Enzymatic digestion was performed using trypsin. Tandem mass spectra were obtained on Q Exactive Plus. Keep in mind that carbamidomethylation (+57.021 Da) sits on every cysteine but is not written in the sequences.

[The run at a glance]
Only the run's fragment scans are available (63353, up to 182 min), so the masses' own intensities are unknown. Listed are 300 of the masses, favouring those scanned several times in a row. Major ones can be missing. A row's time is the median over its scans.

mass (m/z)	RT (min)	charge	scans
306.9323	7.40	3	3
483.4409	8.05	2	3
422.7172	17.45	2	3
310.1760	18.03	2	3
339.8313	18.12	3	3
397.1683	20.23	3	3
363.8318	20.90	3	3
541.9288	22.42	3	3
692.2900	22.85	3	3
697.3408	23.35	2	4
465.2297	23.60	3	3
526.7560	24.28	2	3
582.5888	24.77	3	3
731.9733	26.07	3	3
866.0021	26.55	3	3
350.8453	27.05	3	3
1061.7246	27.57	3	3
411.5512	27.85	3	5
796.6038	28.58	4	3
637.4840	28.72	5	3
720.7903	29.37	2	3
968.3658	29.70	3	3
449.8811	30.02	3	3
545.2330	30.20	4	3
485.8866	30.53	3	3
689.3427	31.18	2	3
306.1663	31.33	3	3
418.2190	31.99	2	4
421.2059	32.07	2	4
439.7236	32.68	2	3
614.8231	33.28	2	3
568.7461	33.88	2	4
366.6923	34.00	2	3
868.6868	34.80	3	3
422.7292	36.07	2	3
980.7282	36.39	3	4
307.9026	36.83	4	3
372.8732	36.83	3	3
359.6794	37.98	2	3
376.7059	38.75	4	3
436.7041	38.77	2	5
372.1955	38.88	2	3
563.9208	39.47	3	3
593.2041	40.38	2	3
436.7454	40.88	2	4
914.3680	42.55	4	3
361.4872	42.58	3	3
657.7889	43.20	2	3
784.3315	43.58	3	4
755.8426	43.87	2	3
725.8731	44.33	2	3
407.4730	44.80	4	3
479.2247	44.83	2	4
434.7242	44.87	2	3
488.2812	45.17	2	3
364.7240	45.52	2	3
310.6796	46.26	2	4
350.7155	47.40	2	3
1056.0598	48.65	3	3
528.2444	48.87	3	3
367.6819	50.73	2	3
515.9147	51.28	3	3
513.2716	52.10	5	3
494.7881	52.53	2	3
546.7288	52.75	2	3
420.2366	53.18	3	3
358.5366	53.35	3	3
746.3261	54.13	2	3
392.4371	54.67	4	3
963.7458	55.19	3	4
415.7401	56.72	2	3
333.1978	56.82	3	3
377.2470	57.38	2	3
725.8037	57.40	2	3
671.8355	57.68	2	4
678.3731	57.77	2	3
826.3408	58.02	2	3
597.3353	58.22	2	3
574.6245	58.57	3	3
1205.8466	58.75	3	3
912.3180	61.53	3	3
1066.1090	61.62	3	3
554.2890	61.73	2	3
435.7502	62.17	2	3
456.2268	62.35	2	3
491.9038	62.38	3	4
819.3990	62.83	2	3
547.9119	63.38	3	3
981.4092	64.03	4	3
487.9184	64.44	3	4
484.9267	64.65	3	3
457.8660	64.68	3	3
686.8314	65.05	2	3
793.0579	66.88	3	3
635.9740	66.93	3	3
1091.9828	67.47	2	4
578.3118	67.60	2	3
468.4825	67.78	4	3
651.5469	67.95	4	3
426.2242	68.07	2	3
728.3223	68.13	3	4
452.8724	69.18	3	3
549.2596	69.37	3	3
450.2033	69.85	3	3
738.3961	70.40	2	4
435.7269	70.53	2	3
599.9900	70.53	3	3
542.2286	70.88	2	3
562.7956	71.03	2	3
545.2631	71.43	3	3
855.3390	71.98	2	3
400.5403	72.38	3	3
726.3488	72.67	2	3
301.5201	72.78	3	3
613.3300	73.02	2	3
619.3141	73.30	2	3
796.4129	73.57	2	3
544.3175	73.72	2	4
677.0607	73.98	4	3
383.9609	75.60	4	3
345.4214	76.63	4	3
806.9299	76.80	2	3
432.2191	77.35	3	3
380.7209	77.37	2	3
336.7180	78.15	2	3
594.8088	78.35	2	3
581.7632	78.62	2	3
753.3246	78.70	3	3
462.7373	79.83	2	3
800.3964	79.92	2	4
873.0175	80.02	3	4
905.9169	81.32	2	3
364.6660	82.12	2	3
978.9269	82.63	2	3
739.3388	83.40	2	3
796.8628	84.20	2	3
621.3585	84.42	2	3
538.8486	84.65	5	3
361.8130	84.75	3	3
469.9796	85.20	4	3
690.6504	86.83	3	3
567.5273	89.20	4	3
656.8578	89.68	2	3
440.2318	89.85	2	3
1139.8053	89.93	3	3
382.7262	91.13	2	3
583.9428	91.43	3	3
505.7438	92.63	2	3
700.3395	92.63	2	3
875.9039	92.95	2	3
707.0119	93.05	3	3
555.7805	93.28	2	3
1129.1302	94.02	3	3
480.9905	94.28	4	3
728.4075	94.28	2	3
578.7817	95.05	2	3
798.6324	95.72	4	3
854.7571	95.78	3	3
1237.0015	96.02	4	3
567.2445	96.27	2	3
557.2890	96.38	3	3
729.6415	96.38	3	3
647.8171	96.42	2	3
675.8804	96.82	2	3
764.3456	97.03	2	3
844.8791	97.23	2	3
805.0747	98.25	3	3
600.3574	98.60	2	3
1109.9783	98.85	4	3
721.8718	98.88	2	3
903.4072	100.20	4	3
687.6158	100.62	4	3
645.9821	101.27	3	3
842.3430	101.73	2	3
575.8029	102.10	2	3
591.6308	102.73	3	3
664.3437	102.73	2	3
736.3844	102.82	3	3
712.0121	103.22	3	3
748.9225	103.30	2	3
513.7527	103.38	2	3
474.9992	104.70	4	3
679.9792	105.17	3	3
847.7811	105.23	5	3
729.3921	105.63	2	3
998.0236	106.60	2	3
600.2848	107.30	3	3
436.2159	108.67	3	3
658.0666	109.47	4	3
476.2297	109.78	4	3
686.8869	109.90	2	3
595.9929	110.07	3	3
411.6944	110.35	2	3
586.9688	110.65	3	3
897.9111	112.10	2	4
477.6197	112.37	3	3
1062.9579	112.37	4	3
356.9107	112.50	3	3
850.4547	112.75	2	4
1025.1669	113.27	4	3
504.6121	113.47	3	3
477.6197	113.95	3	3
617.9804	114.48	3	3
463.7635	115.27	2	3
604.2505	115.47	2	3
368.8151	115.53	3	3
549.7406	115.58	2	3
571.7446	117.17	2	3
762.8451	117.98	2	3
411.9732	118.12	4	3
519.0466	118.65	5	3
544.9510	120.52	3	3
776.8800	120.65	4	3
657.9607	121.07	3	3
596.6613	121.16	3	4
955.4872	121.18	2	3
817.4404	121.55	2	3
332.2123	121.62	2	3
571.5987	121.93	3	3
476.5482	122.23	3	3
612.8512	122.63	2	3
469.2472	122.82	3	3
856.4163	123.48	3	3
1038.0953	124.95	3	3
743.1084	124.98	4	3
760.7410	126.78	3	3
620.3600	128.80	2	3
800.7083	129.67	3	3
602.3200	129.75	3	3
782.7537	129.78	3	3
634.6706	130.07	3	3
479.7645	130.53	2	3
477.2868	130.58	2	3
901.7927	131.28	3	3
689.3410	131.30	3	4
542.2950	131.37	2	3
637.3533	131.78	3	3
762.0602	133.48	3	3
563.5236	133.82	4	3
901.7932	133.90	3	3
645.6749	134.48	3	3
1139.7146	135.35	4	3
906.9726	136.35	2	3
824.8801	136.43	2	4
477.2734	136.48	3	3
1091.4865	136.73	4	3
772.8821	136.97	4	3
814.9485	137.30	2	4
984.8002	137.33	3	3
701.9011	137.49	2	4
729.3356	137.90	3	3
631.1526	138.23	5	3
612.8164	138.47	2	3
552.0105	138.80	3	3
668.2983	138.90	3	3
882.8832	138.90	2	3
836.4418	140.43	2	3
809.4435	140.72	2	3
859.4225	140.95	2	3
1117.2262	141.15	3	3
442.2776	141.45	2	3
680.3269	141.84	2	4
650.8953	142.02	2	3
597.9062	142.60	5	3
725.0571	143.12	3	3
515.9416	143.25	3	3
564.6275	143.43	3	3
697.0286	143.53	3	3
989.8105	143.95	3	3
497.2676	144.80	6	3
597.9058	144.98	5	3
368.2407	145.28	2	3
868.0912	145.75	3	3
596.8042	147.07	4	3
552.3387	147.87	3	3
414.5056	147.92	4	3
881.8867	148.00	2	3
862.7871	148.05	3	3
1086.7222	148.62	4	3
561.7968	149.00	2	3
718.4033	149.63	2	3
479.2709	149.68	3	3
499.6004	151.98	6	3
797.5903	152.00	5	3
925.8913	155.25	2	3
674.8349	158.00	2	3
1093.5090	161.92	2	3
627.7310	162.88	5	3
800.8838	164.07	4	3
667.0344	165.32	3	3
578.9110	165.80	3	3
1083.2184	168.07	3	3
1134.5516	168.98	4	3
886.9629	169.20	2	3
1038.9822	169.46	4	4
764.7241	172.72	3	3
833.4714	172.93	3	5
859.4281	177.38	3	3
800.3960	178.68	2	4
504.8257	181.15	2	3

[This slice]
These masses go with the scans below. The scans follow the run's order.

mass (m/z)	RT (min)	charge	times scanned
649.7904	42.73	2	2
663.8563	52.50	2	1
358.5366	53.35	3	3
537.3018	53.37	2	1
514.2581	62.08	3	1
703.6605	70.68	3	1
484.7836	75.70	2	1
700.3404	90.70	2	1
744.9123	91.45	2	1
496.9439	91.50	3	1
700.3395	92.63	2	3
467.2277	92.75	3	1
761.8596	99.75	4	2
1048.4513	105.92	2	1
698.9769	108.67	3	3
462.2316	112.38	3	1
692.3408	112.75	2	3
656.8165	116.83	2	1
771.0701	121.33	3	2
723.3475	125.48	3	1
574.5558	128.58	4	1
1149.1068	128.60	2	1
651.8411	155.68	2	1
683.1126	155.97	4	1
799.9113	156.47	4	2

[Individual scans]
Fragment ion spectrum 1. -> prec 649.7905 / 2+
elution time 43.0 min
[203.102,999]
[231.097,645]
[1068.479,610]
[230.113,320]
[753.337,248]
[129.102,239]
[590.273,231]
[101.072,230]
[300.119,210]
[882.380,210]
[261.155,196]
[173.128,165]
Fragment matches:
| m/z | ion |
|---|---|
| 129.10 | y1-H2O |
| 203.10 | a2 |
| 231.10 | b2 |
| 261.16 | y2 |
| 300.12 | b3-H2O |
| 590.27 | y5 |
| 753.34 | y6 |
| 882.38 | y7 |
| 1068.48 | y9 |
Putative IDs: {"TESVEYVDDNK": "very strong, 99%"}

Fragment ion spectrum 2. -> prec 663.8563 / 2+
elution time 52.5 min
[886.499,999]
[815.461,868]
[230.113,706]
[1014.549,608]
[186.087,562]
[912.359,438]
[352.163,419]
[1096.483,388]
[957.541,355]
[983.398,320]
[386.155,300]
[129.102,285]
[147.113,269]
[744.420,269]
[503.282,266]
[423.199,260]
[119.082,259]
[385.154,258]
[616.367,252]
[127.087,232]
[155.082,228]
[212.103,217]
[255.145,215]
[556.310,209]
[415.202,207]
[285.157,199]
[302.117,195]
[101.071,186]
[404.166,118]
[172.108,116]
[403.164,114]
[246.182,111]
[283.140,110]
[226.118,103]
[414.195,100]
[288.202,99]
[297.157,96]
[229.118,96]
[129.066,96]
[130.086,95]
Fragment matches:
| m/z | ion |
|---|---|
| 101.07 | imm(Q) |
| 127.09 | internal GP-CO |
| 129.07 | internal GA |
| 129.10 | y1-H2O |
| 130.09 | y1-NH3 |
| 147.11 | y1 |
| 155.08 | internal GP |
| 212.10 | internal GPG |
| 226.12 | internal PGA |
| 229.12 | internal EV |
| 246.18 | y2 |
| 283.14 | internal GPGA |
| 297.16 | internal PGAA |
| 352.16 | b5-H2O |
| 423.20 | b6-H2O |
| 503.28 | y4 |
| 556.31 | y11 2+ |
| 616.37 | y5 |
| 744.42 | y6 |
| 815.46 | y7 |
| 886.50 | y8 |
| 957.54 | y9 |
| 1014.55 | y10 |
Putative IDs: {"ASGPGAAAQIQEVK": "very strong, 99%"}

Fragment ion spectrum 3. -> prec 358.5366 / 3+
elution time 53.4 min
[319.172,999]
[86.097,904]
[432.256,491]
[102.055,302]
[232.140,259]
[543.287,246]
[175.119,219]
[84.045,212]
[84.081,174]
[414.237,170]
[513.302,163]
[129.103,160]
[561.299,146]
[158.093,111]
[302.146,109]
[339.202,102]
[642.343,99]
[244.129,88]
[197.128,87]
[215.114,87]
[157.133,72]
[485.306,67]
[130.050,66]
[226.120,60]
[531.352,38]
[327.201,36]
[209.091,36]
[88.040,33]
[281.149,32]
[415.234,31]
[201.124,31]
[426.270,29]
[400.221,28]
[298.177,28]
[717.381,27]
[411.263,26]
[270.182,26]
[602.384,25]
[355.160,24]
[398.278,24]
Fragment matches:
| m/z | ion |
|---|---|
| 84.05 | imm(E-H2O) |
| 84.08 | imm(K-NH3) |
| 86.10 | imm(L/I) |
| 88.04 | a1 |
| 102.06 | imm(E) |
| 158.09 | y1-NH3 |
| 175.12 | y1 |
| 201.12 | internal LS |
| 215.11 | y2-NH3 |
| 226.12 | b2-H2O |
| 232.14 | y2 |
| 244.13 | b2 |
| 270.18 | internal IGV |
| 302.15 | y3-NH3 |
| 319.17 | y3 |
| 339.20 | b3-H2O |
| 398.28 | internal KIGV |
| 414.24 | b4 |
| 415.23 | y4-NH3 |
| 432.26 | y4 |
| 485.31 | a5 |
| 513.30 | b5 |
| 543.29 | y5-H2O |
| 561.30 | y5 |
| 642.34 | b6 |
| 717.38 | y7 |
Putative IDs: {"DKIGVELSGR": "very strong, 99%"}

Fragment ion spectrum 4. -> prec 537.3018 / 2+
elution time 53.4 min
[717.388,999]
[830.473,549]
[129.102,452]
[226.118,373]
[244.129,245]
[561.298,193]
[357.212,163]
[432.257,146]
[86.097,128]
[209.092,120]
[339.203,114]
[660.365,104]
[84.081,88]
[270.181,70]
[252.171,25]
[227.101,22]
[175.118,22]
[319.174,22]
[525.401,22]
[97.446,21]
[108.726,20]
The same neutral mass as scan 3, in a different charge state and at about the same time. Recurring here: scan 3's b2, y1, y3, y4, y5 and y7.
Fragment matches:
| m/z | ion |
|---|---|
| 84.08 | imm(K-NH3) |
| 86.10 | imm(L/I) |
| 175.12 | y1 |
| 226.12 | b2-H2O |
| 227.10 | b2-NH3 |
| 244.13 | b2 |
| 270.18 | internal IGV |
| 319.17 | y3 |
| 339.20 | b3-H2O |
| 357.21 | b3 |
| 432.26 | y4 |
| 561.30 | y5 |
| 660.37 | y6 |
| 717.39 | y7 |
| 830.47 | y8 |
Putative IDs: {"DKIGVELSGR": "very strong, 99%"}

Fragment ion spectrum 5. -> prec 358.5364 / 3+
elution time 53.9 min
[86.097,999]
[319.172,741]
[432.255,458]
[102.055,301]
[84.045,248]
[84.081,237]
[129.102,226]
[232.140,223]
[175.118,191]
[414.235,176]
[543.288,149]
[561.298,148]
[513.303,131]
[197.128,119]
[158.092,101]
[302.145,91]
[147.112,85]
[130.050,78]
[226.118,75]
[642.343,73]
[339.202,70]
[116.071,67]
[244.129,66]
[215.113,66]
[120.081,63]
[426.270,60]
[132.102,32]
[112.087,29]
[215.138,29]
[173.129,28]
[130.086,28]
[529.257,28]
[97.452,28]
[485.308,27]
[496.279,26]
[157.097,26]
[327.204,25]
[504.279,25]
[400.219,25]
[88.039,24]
The same precursor as scan 3. The peaks in common include scan 3's b4, b5, b6, y1, y2, y3, y4 and y5.
Fragment matches:
| m/z | ion |
|---|---|
| 84.05 | imm(E-H2O) |
| 84.08 | imm(K-NH3) |
| 86.10 | imm(L/I) |
| 88.04 | a1 |
| 102.06 | imm(E) |
| 112.09 | imm(R-NH3) |
| 129.10 | internal GV-CO |
| 157.10 | internal GV |
| 158.09 | y1-NH3 |
| 175.12 | y1 |
| 215.11 | y2-NH3 |
| 226.12 | b2-H2O |
| 232.14 | y2 |
| 244.13 | b2 |
| 302.15 | y3-NH3 |
| 319.17 | y3 |
| 339.20 | b3-H2O |
| 414.24 | b4 |
| 432.26 | y4 |
| 485.31 | a5 |
| 496.28 | b5-NH3 |
| 513.30 | b5 |
| 543.29 | y5-H2O |
| 561.30 | y5 |
| 642.34 | b6 |
Putative IDs: {"DKIGVELSGR": "very strong, 99%"}

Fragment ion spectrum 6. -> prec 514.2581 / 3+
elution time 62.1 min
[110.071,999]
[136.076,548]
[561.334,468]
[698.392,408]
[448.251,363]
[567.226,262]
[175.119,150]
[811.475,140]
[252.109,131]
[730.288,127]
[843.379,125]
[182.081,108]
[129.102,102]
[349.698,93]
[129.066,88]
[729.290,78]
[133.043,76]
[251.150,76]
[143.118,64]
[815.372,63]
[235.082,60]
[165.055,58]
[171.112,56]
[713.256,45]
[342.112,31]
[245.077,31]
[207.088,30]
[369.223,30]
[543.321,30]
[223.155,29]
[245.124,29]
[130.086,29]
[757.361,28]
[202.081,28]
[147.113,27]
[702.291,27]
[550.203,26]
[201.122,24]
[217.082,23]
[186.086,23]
Fragment matches:
| m/z | ion |
|---|---|
| 110.07 | imm(H) |
| 136.08 | imm(Y) |
| 175.12 | y1 |
| 201.12 | internal LS |
| 202.08 | internal NS |
| 223.16 | internal LH-CO |
| 235.08 | b2-NH3 |
| 245.12 | y2-NH3 |
| 251.15 | internal LH |
| 252.11 | b2 |
| 349.70 | y6 2+ |
| 448.25 | y4 |
| 543.32 | y5-H2O |
| 550.20 | b5-NH3 |
| 561.33 | y5 |
| 567.23 | b5 |
| 698.39 | y6 |
| 702.29 | a6 |
| 713.26 | b6-NH3 |
| 730.29 | b6 |
| 811.48 | y7 |
| 815.37 | a7 |
| 843.38 | b7 |
Putative IDs: {"HNSNNYLHLSVSR": "very strong, 99%"}

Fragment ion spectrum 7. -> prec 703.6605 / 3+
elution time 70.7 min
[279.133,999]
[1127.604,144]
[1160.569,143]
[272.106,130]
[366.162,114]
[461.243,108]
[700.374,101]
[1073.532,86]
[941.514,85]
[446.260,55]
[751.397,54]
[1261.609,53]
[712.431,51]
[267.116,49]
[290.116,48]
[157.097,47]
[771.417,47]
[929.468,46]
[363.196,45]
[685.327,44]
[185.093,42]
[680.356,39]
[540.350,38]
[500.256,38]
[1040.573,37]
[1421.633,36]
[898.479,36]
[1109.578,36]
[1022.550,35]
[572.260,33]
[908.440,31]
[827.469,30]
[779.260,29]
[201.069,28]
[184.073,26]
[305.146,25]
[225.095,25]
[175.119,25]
Fragment matches:
| m/z | ion |
|---|---|
| 175.12 | y1 |
| 201.07 | b2-H2O |
| 272.11 | b3-H2O |
| 290.12 | b3 |
| 363.20 | y3 |
| 500.26 | y4 |
| 700.37 | y6 |
| 771.42 | y7 |
| 929.47 | y9 |
| 1073.53 | y11 |
| 1160.57 | y12 |
| 1261.61 | y13 |
| 1421.63 | y14 |
Putative IDs: {"MSAVEGICTSGSSAASLHTSR": "very strong, 99%"}

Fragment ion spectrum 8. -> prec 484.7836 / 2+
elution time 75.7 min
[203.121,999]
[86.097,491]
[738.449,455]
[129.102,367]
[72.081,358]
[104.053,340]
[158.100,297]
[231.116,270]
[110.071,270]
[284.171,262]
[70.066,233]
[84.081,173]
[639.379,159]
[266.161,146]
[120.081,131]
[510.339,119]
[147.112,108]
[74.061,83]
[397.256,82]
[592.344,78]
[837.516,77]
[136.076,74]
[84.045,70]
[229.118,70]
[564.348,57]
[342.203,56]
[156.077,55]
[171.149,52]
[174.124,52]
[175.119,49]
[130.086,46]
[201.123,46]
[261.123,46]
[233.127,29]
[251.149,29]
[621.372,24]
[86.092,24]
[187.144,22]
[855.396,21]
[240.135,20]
Fragment matches:
| m/z | ion |
|---|---|
| 72.08 | imm(V) |
| 84.05 | imm(E-H2O) |
| 84.08 | imm(K-NH3) |
| 86.10 | imm(L/I) |
| 104.05 | imm(M) |
| 110.07 | imm(H) |
| 129.10 | y1-H2O |
| 130.09 | y1-NH3 |
| 147.11 | y1 |
| 201.12 | internal VE-CO |
| 203.12 | a2 |
| 229.12 | internal VE |
| 231.12 | b2 |
| 251.15 | internal LH |
| 266.16 | y2-H2O |
| 284.17 | y2 |
| 342.20 | internal VEL |
| 397.26 | y3 |
| 510.34 | y4 |
| 621.37 | y5-H2O |
| 639.38 | y5 |
| 738.45 | y6 |
| 837.52 | y7 |
Putative IDs: {"MVVELLHK": "very strong, 99%"}

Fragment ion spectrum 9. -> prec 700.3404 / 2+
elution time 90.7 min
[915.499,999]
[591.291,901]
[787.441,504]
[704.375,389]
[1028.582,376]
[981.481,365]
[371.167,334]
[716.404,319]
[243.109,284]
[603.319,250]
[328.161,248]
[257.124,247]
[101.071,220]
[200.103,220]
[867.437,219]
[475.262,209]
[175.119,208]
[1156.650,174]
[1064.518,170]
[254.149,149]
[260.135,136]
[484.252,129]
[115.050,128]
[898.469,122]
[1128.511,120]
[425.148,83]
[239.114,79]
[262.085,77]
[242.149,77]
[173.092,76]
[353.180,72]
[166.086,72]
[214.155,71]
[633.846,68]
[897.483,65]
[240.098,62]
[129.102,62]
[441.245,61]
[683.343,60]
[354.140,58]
Fragment matches:
| m/z | ion |
|---|---|
| 173.09 | b2 |
| 175.12 | y1 |
| 254.15 | b3-H2O |
| 425.15 | internal M[Oxidation]NY |
| 591.29 | y5 |
| 704.38 | y6 |
| 867.44 | y7 |
| 981.48 | y8 |
| 1064.52 | y9-CH4SO |
| 1128.51 | y9 |
Putative IDs: {"ATVM[Oxidation]NYLPTSMR": "very strong, 99%"}

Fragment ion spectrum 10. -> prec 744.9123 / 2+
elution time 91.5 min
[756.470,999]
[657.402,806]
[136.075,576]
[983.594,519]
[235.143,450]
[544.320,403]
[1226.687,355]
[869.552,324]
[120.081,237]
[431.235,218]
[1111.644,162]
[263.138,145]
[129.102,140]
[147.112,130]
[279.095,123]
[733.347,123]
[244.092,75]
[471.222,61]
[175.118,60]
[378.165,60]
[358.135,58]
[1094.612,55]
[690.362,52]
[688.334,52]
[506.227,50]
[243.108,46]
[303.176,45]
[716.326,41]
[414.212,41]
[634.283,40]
Fragment matches:
| m/z | ion |
|---|---|
| 136.08 | imm(Y) |
| 175.12 | y1 |
| 235.14 | a2 |
| 243.11 | internal QN |
| 244.09 | internal DQ |
| 263.14 | b2 |
| 279.10 | internal YD |
| 303.18 | y2 |
| 358.14 | internal DQN |
| 378.17 | b3 |
| 414.21 | y3-NH3 |
| 431.24 | y3 |
| 471.22 | internal DQNL |
| 506.23 | b4 |
| 544.32 | y4 |
| 657.40 | y5 |
| 716.33 | b6-NH3 |
| 733.35 | b6 |
| 756.47 | y6 |
| 869.55 | y7 |
| 983.59 | y8 |
| 1111.64 | y9 |
| 1226.69 | y10 |
Putative IDs: {"VYDQNLVIIQQR": "very strong, 99%"}

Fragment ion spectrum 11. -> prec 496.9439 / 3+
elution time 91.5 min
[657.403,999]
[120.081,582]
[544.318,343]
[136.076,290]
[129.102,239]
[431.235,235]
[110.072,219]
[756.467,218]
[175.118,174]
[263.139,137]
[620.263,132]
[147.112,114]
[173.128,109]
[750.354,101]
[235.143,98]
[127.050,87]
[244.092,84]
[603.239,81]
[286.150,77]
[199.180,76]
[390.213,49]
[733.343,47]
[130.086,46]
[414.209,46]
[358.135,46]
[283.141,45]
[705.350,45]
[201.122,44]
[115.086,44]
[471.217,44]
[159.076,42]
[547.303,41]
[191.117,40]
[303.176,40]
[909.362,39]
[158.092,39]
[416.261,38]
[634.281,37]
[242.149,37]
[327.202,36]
Same neutral mass as scan 10, in a different charge state and at about the same time. Shared peaks include that scan's b2, b6, y1, y2, y3, y4, y5 and y6.
Fragment matches:
| m/z | ion |
|---|---|
| 136.08 | imm(Y) |
| 158.09 | y1-NH3 |
| 175.12 | y1 |
| 235.14 | a2 |
| 242.15 | internal IQ |
| 244.09 | internal DQ |
| 263.14 | b2 |
| 286.15 | y2-NH3 |
| 303.18 | y2 |
| 327.20 | internal NLV |
| 358.14 | internal DQN |
| 414.21 | y3-NH3 |
| 431.24 | y3 |
| 471.22 | internal DQNL |
| 544.32 | y4 |
| 603.24 | b5-NH3 |
| 620.26 | b5 |
| 657.40 | y5 |
| 705.35 | a6 |
| 733.34 | b6 |
| 756.47 | y6 |
Putative IDs: {"VYDQNLVIIQQR": "very strong, 99%"}

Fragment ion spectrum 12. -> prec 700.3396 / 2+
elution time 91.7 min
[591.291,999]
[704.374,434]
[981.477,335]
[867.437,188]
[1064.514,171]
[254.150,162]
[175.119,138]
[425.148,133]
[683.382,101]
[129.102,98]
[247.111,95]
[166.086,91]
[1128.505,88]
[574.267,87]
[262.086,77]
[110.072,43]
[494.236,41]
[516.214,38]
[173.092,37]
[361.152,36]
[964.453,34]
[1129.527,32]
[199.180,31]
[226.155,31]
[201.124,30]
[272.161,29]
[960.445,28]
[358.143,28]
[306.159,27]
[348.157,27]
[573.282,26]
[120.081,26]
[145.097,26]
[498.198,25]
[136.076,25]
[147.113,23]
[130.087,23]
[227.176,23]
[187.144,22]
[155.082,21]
The same precursor as scan 9. The peaks in common include that scan's b2, y1, y5, y6, y7, y8 and y9.
Fragment matches:
| m/z | ion |
|---|---|
| 136.08 | imm(Y) |
| 145.10 | a2 |
| 155.08 | b2-H2O |
| 173.09 | b2 |
| 175.12 | y1 |
| 201.12 | internal TV |
| 247.11 | internal VM[Oxidation] |
| 254.15 | b3-H2O |
| 262.09 | internal M[Oxidation]N |
| 272.16 | b3 |
| 306.16 | y2 |
| 348.16 | internal TVM[Oxidation] |
| 361.15 | internal VM[Oxidation]N |
| 425.15 | internal M[Oxidation]NY |
| 494.24 | y4 |
| 516.21 | b5-NH3 |
| 573.28 | y5-H2O |
| 574.27 | y5-NH3 |
| 591.29 | y5 |
| 704.37 | y6 |
| 867.44 | y7 |
| 964.45 | y8-NH3 |
| 981.48 | y8 |
| 1064.51 | y9-CH4SO |
| 1128.51 | y9 |
Putative IDs: {"ATVM[Oxidation]NYLPTSMR": "very strong, 99%"}

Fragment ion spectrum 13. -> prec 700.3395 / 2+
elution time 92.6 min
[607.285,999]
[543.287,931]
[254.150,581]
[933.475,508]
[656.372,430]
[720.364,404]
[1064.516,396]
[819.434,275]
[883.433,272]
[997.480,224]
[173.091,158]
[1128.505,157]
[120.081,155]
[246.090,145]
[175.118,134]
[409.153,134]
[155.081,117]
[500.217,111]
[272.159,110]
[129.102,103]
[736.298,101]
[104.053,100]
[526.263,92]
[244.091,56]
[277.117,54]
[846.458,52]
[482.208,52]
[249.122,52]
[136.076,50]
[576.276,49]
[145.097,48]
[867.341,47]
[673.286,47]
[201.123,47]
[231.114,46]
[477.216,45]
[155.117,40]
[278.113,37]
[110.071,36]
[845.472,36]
Same precursor as scan 12. A modification may sit on another residue here, which would move the fragments between the two sites. Shared peaks include scan 12's b2, b3, y1 and y9.
Fragment matches:
| m/z | ion |
|---|---|
| 104.05 | imm(M) |
| 136.08 | imm(Y) |
| 145.10 | a2 |
| 155.08 | b2-H2O |
| 173.09 | b2 |
| 175.12 | y1 |
| 201.12 | internal TV |
| 231.11 | internal VM |
| 246.09 | internal MN |
| 254.15 | b3-H2O |
| 272.16 | b3 |
| 278.11 | internal NY |
| 409.15 | internal MNY |
| 500.22 | b5-NH3 |
| 543.29 | y5-CH4SO |
| 607.29 | y5 |
| 656.37 | y6-CH4SO |
| 720.36 | y6 |
| 819.43 | y7-CH4SO |
| 883.43 | y7 |
| 933.48 | y8-CH4SO |
| 997.48 | y8 |
| 1064.52 | y9-CH4SO |
| 1128.51 | y9 |
Putative IDs: {"ATVMNYLPTSM[Oxidation]R": "very strong, 99%"}

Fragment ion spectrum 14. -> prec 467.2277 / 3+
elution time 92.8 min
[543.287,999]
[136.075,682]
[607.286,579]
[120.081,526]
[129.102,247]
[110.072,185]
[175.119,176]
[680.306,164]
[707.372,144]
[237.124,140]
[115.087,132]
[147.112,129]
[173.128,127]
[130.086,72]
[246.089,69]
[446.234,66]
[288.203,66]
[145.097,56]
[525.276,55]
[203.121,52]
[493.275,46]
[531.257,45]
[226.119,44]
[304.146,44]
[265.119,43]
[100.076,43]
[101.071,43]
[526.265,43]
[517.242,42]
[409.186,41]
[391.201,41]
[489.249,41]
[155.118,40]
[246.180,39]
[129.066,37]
Fragment matches:
| m/z | ion |
|---|---|
| 136.08 | imm(Y) |
| 145.10 | a2 |
| 175.12 | y1 |
| 304.15 | y5 2+ |
| 409.19 | y3 |
| 446.23 | y4-CH4SO |
| 489.25 | a5 |
| 517.24 | b5 |
| 543.29 | y5-CH4SO |
| 607.29 | y5 |
| 680.31 | b6 |
Putative IDs: {"ATVMNYLPTSM[Oxidation]R": "strong, 90%"}

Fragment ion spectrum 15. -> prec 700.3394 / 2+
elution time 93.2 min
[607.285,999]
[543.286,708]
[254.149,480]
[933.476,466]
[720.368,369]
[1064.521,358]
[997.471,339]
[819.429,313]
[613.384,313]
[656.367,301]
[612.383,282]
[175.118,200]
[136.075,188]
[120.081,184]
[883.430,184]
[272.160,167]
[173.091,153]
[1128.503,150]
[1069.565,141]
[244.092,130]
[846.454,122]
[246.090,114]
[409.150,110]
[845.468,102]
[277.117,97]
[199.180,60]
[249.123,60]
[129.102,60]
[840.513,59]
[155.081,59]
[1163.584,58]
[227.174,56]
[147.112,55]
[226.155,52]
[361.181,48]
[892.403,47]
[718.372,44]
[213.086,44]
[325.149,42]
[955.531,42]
Same precursor as scan 13. Recurring here: that scan's b2, b3, y1, y5, y6, y7, y8 and y9.
Fragment matches:
| m/z | ion |
|---|---|
| 136.08 | imm(Y) |
| 155.08 | b2-H2O |
| 173.09 | b2 |
| 175.12 | y1 |
| 246.09 | internal MN |
| 254.15 | b3-H2O |
| 272.16 | b3 |
| 409.15 | internal MNY |
| 543.29 | y5-CH4SO |
| 607.29 | y5 |
| 656.37 | y6-CH4SO |
| 720.37 | y6 |
| 819.43 | y7-CH4SO |
| 883.43 | y7 |
| 933.48 | y8-CH4SO |
| 997.47 | y8 |
| 1064.52 | y9-CH4SO |
| 1128.50 | y9 |
| 1163.58 | y10-CH4SO |
Putative IDs: {"ATVMNYLPTSM[Oxidation]R": "very strong, 99%"}

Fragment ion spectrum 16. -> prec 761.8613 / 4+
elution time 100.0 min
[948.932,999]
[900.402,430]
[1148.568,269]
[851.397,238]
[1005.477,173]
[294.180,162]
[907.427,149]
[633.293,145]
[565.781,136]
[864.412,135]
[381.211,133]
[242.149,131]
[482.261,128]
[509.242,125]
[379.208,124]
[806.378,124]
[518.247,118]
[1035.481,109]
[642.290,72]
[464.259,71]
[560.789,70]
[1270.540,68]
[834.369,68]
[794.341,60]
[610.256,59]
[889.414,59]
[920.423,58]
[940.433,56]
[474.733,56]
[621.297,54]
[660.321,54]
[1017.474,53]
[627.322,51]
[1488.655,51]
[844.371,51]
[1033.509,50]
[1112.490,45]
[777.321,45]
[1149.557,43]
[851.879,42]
Fragment matches:
| m/z | ion |
|---|---|
| 242.15 | b2 |
| 294.18 | y2 |
| 379.21 | b3 |
| 381.21 | y3 |
| 474.73 | b8 2+ |
| 482.26 | y4 |
| 509.24 | b9-H2O 2+ |
| 518.25 | b9 2+ |
| 565.78 | b10-H2O 2+ |
| 627.32 | internal PPFER |
| 642.29 | y5 |
| 834.37 | b7-NH3 |
| 844.37 | y7 |
| 851.40 | b7 |
| 851.88 | y14 2+ |
| 889.41 | y23 3+ |
| 900.40 | y15 2+ |
| 948.93 | y16 2+ |
| 1005.48 | y17 2+ |
| 1017.47 | b9-H2O |
| 1035.48 | b9 |
| 1148.57 | b10 |
| 1270.54 | y11 |
Putative IDs: {"LQHKDDNPSLPPFERPEAEAMCTSFK": "very strong, 99%"}

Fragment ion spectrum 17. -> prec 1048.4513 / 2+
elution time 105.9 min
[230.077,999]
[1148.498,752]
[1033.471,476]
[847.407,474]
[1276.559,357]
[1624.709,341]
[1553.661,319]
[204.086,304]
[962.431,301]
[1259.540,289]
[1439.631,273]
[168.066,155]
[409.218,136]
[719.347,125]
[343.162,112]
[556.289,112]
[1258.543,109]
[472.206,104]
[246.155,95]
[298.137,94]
Fragment matches:
| m/z | ion |
|---|---|
| 230.08 | b2 |
| 246.16 | y2 |
| 343.16 | b3 |
| 409.22 | y3 |
| 472.21 | b4 |
| 556.29 | y4 |
| 719.35 | y5 |
| 847.41 | y6 |
| 962.43 | y7 |
| 1033.47 | y8 |
| 1148.50 | y9 |
| 1258.54 | y10-H2O |
| 1259.54 | y10-NH3 |
| 1276.56 | y10 |
| 1439.63 | y11 |
| 1553.66 | y12 |
| 1624.71 | y13 |
Putative IDs: {"DNLEANYQN[Deamidated]ADQYFYAR": "very strong, 99%"}

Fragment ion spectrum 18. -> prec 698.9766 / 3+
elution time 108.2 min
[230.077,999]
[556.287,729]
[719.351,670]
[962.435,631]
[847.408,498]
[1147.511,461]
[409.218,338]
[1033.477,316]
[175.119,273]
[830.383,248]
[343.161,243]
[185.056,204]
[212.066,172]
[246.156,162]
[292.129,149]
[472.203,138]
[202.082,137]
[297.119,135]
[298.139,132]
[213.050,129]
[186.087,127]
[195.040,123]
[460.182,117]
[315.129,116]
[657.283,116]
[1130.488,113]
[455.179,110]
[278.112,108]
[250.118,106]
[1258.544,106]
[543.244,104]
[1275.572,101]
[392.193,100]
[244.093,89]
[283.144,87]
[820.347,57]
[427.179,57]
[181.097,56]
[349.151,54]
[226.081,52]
Against scan 17, the neutral mass is about 0.98 Da lighter. The peaks in common include that scan's b4, y2, y3, y4, y5, y6, y7 and y8. Moved by the same mass: scan 17's y9 to 1147.51, y10 to 1275.57.
Fragment matches:
| m/z | ion |
|---|---|
| 175.12 | y1 |
| 186.09 | internal AN |
| 202.08 | a2 |
| 212.07 | b2-H2O |
| 213.05 | b2-NH3 |
| 230.08 | b2 |
| 244.09 | internal DQ |
| 246.16 | y2 |
| 250.12 | internal NY-CO |
| 278.11 | internal NY |
| 292.13 | internal YQ |
| 297.12 | internal EAN-H2O |
| 315.13 | internal EAN |
| 343.16 | b3 |
| 349.15 | internal ANY |
| 392.19 | y3-NH3 |
| 409.22 | y3 |
| 455.18 | b4-NH3 |
| 472.20 | b4 |
| 543.24 | b5 |
| 556.29 | y4 |
| 657.28 | b6 |
| 719.35 | y5 |
| 820.35 | b7 |
| 830.38 | y6-NH3 |
| 847.41 | y6 |
| 962.44 | y7 |
| 1033.48 | y8 |
| 1130.49 | y9-NH3 |
| 1147.51 | y9 |
| 1258.54 | y10-NH3 |
| 1275.57 | y10 |
Putative IDs: {"DNLEANYQNADQYFYAR": "very strong, 99%"}

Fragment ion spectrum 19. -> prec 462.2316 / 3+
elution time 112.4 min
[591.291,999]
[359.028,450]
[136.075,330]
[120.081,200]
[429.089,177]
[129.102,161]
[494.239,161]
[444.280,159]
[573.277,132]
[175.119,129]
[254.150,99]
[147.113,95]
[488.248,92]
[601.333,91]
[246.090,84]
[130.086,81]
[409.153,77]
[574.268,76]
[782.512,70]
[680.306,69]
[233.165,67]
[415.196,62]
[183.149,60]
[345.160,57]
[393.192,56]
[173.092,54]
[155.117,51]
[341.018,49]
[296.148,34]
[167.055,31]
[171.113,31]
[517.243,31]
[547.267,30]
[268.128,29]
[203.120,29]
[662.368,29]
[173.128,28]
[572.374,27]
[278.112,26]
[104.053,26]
Fragment matches:
| m/z | ion |
|---|---|
| 104.05 | imm(M) |
| 136.08 | imm(Y) |
| 173.09 | b2 |
| 175.12 | y1 |
| 246.09 | internal MN |
| 254.15 | b3-H2O |
| 278.11 | internal NY |
| 296.15 | y5 2+ |
| 345.16 | internal VMN |
| 393.19 | y3 |
| 409.15 | internal MNY |
| 488.25 | internal NYLP |
| 494.24 | y4 |
| 517.24 | b5 |
| 573.28 | y5-H2O |
| 574.27 | y5-NH3 |
| 591.29 | y5 |
| 680.31 | b6 |
Putative IDs: {"ATVMNYLPTSMR via the M+1 peak": "very strong, 99%"}

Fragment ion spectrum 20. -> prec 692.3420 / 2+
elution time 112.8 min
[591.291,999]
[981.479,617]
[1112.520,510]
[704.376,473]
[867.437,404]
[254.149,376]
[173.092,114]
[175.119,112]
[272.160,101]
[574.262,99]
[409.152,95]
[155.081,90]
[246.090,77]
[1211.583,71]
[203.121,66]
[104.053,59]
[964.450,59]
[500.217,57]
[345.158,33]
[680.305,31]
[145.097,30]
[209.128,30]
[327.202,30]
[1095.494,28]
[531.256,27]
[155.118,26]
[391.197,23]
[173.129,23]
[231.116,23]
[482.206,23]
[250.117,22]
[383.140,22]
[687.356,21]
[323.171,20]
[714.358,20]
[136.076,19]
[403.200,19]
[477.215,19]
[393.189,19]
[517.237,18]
Compared with scan 14, the neutral mass is about 15.99 Da lighter. Recurring here: scan 14's b6 and y1. Shifted by that mass: that scan's y3 to 393.19, y5 to 591.29.
Fragment matches:
| m/z | ion |
|---|---|
| 104.05 | imm(M) |
| 136.08 | imm(Y) |
| 145.10 | a2 |
| 155.08 | b2-H2O |
| 173.09 | b2 |
| 175.12 | y1 |
| 203.12 | internal VM-CO |
| 231.12 | internal VM |
| 246.09 | internal MN |
| 254.15 | b3-H2O |
| 272.16 | b3 |
| 345.16 | internal VMN |
| 391.20 | internal NYL |
| 393.19 | y3 |
| 403.20 | b4 |
| 409.15 | internal MNY |
| 477.22 | y4-NH3 |
| 500.22 | b5-NH3 |
| 574.26 | y5-NH3 |
| 591.29 | y5 |
| 680.31 | b6 |
| 704.38 | y6 |
| 867.44 | y7 |
| 964.45 | y8-NH3 |
| 981.48 | y8 |
| 1095.49 | y9-NH3 |
| 1112.52 | y9 |
| 1211.58 | y10 |
Putative IDs: {"ATVMNYLPTSMR": "very strong, 99%"}

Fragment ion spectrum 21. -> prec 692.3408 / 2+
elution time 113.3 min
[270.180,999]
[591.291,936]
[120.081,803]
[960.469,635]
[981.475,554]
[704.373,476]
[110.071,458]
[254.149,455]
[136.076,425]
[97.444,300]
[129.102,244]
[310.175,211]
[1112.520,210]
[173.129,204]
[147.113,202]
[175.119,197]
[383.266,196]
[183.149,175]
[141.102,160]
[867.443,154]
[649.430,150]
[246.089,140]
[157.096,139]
Same precursor as scan 20. Shared peaks include scan 20's y1, y5, y6, y7, y8 and y9.
Fragment matches:
| m/z | ion |
|---|---|
| 136.08 | imm(Y) |
| 175.12 | y1 |
| 246.09 | internal MN |
| 254.15 | b3-H2O |
| 591.29 | y5 |
| 704.37 | y6 |
| 867.44 | y7 |
| 981.48 | y8 |
| 1112.52 | y9 |
Putative IDs: {"ATVMNYLPTSMR": "very strong, 99%"}

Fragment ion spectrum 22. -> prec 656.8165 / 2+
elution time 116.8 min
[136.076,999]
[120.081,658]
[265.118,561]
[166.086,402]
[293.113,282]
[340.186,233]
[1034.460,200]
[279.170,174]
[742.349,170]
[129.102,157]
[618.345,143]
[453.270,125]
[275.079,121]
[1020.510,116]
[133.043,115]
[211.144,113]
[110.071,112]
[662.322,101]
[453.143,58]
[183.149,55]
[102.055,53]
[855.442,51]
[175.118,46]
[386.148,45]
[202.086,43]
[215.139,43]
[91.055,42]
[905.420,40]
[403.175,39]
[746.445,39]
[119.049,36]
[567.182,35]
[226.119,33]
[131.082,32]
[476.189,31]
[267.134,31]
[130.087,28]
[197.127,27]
Fragment matches:
| m/z | ion |
|---|---|
| 102.06 | imm(E) |
| 120.08 | imm(F) |
| 133.04 | imm(C(cam)) |
| 136.08 | imm(Y) |
| 166.09 | y1 |
| 183.15 | internal PL-CO |
| 211.14 | internal PL |
| 265.12 | a2 |
| 275.08 | internal CN |
| 279.17 | y2 |
| 293.11 | b2 |
| 340.19 | internal PLE |
| 403.18 | internal CNK |
| 453.14 | b3 |
| 453.27 | internal PLEL |
| 567.18 | b4 |
| 618.35 | y5 |
| 746.45 | y6 |
| 905.42 | b7 |
| 1020.51 | y8 |
| 1034.46 | b8 |
Putative IDs: {"YECNKPLELF": "very strong, 99%"}

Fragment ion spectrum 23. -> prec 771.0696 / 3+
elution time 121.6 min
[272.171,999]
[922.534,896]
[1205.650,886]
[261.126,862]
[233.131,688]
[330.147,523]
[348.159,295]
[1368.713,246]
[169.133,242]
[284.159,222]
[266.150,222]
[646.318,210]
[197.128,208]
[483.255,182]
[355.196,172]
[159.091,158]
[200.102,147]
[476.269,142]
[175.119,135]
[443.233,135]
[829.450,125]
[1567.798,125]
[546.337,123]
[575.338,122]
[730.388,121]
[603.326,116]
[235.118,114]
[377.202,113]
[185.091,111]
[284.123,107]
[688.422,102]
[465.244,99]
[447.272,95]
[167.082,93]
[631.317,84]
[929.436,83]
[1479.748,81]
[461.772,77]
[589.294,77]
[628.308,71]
Fragment matches:
| m/z | ion |
|---|---|
| 167.08 | internal PS-H2O |
| 185.09 | internal PS |
| 197.13 | b2-CH4SO |
| 200.10 | internal AQ |
| 233.13 | a2 |
| 235.12 | internal PH |
| 261.13 | b2 |
| 284.12 | internal PAD |
| 284.16 | b3-CH4SO |
| 330.15 | b3-H2O |
| 348.16 | b3 |
| 355.20 | internal PSVA |
| 377.20 | y3 |
| 443.23 | b4-H2O |
| 447.27 | internal PHLV |
| 461.77 | y8 2+ |
| 476.27 | y4 |
| 483.26 | internal PSVAQ |
| 546.34 | internal PHLVV |
| 575.34 | y5 |
| 603.33 | y11 2+ |
| 631.32 | internal PADPHL |
| 646.32 | internal PSVAQY |
| 688.42 | y6 |
| 922.53 | y8 |
| 1205.65 | y11 |
| 1368.71 | y12 |
| 1479.75 | y13-NH3 |
| 1567.80 | y14 |
Putative IDs: {"M[Oxidation]LSLPSVAQYPADPHLVVTEK": "very strong, 99%"}

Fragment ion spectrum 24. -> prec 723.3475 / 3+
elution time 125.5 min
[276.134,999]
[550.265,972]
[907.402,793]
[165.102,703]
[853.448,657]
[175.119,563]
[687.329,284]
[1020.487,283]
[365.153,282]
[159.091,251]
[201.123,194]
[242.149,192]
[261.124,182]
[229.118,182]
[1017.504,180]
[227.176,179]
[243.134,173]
Fragment matches:
| m/z | ion |
|---|---|
| 175.12 | y1 |
| 227.18 | internal LL |
| 242.15 | internal QL |
| 243.13 | internal EL |
| 261.12 | internal PY |
| 276.13 | b2 |
| 550.27 | y4 |
| 687.33 | y5 |
| 907.40 | y7 |
| 1020.49 | y8 |
Putative IDs: {"FQLQEEEELLGYHPYDR via the M+2 peak": "strong, 90%"}

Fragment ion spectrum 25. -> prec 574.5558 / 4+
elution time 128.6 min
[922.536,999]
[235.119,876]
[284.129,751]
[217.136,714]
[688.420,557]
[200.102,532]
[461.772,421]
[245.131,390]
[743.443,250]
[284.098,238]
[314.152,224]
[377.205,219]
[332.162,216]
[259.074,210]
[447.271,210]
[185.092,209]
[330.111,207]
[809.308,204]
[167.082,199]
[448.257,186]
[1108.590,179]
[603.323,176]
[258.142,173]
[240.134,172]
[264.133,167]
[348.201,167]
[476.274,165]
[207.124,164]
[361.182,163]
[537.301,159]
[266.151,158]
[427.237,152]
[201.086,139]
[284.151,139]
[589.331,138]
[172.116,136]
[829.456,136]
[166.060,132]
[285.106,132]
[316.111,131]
Relative to scan 23, this peptide measures about 15.99 Da lighter. The peaks in common include that scan's y3, y4, y6, y8, y8 2+ and y11 2+. Moved by the same mass: scan 23's b2 to 245.13, b3 to 332.16.
Fragment matches:
| m/z | ion |
|---|---|
| 167.08 | internal PS-H2O |
| 185.09 | internal PS |
| 200.10 | internal AQ |
| 207.12 | internal PH-CO |
| 217.14 | a2 |
| 235.12 | internal PH |
| 245.13 | b2 |
| 258.14 | y2-H2O |
| 314.15 | b3-H2O |
| 332.16 | b3 |
| 348.20 | internal PHL |
| 377.21 | y3 |
| 427.24 | b4-H2O |
| 447.27 | internal PHLV |
| 461.77 | y8 2+ |
| 476.27 | y4 |
| 603.32 | y11 2+ |
| 688.42 | y6 |
| 922.54 | y8 |
| 1108.59 | y10 |
Putative IDs: {"MLSLPSVAQYPADPHLVVTEK": "strong, 90%"}

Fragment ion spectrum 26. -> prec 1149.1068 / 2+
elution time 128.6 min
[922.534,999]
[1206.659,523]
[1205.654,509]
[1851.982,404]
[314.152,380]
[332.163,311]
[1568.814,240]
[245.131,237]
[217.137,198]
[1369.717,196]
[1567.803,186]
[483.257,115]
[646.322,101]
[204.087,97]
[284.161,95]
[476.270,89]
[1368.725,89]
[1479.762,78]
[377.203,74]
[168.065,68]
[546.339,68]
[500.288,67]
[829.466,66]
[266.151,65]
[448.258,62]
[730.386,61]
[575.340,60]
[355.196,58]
Fragment matches:
| m/z | ion |
|---|---|
| 217.14 | a2 |
| 245.13 | b2 |
| 266.15 | internal PSV-H2O |
| 284.16 | internal PSV |
| 314.15 | b3-H2O |
| 332.16 | b3 |
| 355.20 | internal PSVA |
| 377.20 | y3 |
| 476.27 | y4 |
| 483.26 | internal PSVAQ |
| 546.34 | internal PHLVV |
| 575.34 | y5 |
| 646.32 | internal PSVAQY |
| 922.53 | y8 |
| 1205.65 | y11 |
| 1206.66 | y11 iso1 |
| 1368.73 | y12 |
| 1369.72 | y12 iso1 |
| 1567.80 | y14 |
| 1568.81 | y14 iso1 |
Putative IDs: {"MLSLPSVAQYPADPHLVVTEK via the M+2 peak": "strong, 90%"}

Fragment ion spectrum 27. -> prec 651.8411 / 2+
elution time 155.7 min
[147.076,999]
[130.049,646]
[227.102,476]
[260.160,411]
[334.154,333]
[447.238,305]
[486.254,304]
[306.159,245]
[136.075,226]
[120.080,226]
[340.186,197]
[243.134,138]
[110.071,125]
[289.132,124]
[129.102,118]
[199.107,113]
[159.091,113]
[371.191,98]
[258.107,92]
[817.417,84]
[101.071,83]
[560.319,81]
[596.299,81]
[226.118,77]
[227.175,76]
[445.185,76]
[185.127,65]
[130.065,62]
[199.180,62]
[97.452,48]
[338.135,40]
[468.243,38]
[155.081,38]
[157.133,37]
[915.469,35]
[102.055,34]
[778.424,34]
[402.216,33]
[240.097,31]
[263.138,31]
Fragment matches:
| m/z | ion |
|---|---|
| 101.07 | imm(Q) |
| 102.06 | imm(E) |
| 120.08 | imm(F) |
| 130.05 | y1-NH3 |
| 147.08 | y1 |
| 159.09 | imm(W) |
| 199.11 | internal PE-CO |
| 199.18 | internal LL-CO |
| 226.12 | internal QP |
| 227.10 | internal PE |
| 227.18 | internal LL |
| 240.10 | internal EQ-H2O |
| 243.13 | y2-NH3 |
| 258.11 | internal EQ |
| 260.16 | y2 |
| 306.16 | a2 |
| 334.15 | b2 |
| 340.19 | internal PEI |
| 371.19 | y3-H2O |
| 447.24 | b3 |
| 468.24 | y4-H2O |
| 486.25 | y4 |
| 560.32 | b4 |
| 596.30 | y5-H2O |
| 817.42 | b6 |
Putative IDs: {"WFLLEQPEIQ": "very strong, 99%"}

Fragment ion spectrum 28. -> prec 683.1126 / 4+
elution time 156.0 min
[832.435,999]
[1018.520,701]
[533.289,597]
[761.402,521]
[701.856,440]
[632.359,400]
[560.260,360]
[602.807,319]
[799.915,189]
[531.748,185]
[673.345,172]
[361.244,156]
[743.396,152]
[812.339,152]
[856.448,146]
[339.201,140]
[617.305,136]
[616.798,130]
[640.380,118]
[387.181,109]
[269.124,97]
Fragment matches:
| m/z | ion |
|---|---|
| 269.12 | b5-NH3 2+ |
| 361.24 | y3 |
| 531.75 | b9 2+ |
| 533.29 | y5 |
| 560.26 | b10 2+ |
| 616.80 | b11 2+ |
| 617.31 | b11 2+ iso1 |
| 632.36 | y6 |
| 673.35 | b12 2+ |
| 701.86 | b13 2+ |
| 743.40 | y7-H2O |
| 761.40 | y7 |
| 799.92 | b15 2+ |
| 812.34 | b7 |
| 832.44 | y8 |
| 856.45 | b16 2+ |
| 1018.52 | y9 |
Putative IDs: {"QRGPDEEHLGILGPVIWAEVGDTIK": "very strong, 99%"}

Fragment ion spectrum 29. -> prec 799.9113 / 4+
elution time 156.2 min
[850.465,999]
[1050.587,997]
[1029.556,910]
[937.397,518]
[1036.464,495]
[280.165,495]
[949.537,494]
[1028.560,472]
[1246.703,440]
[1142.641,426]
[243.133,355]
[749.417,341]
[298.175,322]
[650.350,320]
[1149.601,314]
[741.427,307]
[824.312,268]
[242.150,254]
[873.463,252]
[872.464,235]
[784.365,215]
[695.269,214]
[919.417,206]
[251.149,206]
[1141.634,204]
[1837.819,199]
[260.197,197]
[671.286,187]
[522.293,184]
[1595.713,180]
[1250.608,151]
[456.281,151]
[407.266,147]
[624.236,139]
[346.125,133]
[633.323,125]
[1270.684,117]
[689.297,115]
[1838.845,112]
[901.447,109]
Fragment matches:
| m/z | ion |
|---|---|
| 243.13 | b2 |
| 260.20 | y2 |
| 280.17 | internal PVT-H2O |
| 298.18 | internal PVT |
| 346.13 | internal ESE |
| 407.27 | y3 |
| 522.29 | y4 |
| 633.32 | y5-NH3 |
| 650.35 | y5 |
| 671.29 | b6-H2O |
| 689.30 | b6 |
| 749.42 | y6 |
| 784.37 | b7-H2O |
| 850.47 | y7 |
| 901.45 | b8 |
| 919.42 | b17 2+ |
| 949.54 | y8 |
| 1050.59 | y9 |
| 1246.70 | y11 |
| 1837.82 | b17 |
Putative IDs: {"LESEETIVLEAHDAQGDIPVTVTVQDFLK": "strong, 90%"}
Likely interfering peptide: TLLQIGVMPLLNER/2 at m/z 798.96, with b4 456.28, y6 741.43, y7 872.46, y9 1028.56, y10 1141.63

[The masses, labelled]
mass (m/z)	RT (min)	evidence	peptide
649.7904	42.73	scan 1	TESVEYVDDNK
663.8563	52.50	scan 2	ASGPGAAAQIQEVK
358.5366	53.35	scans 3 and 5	DKIGVELSGR
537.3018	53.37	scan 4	DKIGVELSGR
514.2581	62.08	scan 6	HNSNNYLHLSVSR
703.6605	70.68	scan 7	MSAVEGICTSGSSAASLHTSR
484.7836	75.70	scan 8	MVVELLHK
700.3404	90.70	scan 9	ATVM[Oxidation]NYLPTSMR
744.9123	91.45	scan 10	VYDQNLVIIQQR
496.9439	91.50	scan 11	VYDQNLVIIQQR
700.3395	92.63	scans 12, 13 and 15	ATVM[Oxidation]NYLPTSMR
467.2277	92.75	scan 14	ATVMNYLPTSM[Oxidation]R
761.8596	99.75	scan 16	LQHKDDNPSLPPFERPEAEAMCTSFK
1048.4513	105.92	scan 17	DNLEANYQN[Deamidated]ADQYFYAR
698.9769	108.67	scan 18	DNLEANYQNADQYFYAR
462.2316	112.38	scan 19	ATVMNYLPTSMR via the M+1 peak
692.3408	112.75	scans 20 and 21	ATVMNYLPTSMR
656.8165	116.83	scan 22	YECNKPLELF
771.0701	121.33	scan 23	M[Oxidation]LSLPSVAQYPADPHLVVTEK
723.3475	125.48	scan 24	FQLQEEEELLGYHPYDR via the M+2 peak
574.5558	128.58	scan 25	MLSLPSVAQYPADPHLVVTEK
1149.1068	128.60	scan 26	MLSLPSVAQYPADPHLVVTEK via the M+2 peak
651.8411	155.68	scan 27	WFLLEQPEIQ
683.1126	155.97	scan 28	QRGPDEEHLGILGPVIWAEVGDTIK
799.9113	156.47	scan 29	LESEETIVLEAHDAQGDIPVTVTVQDFLK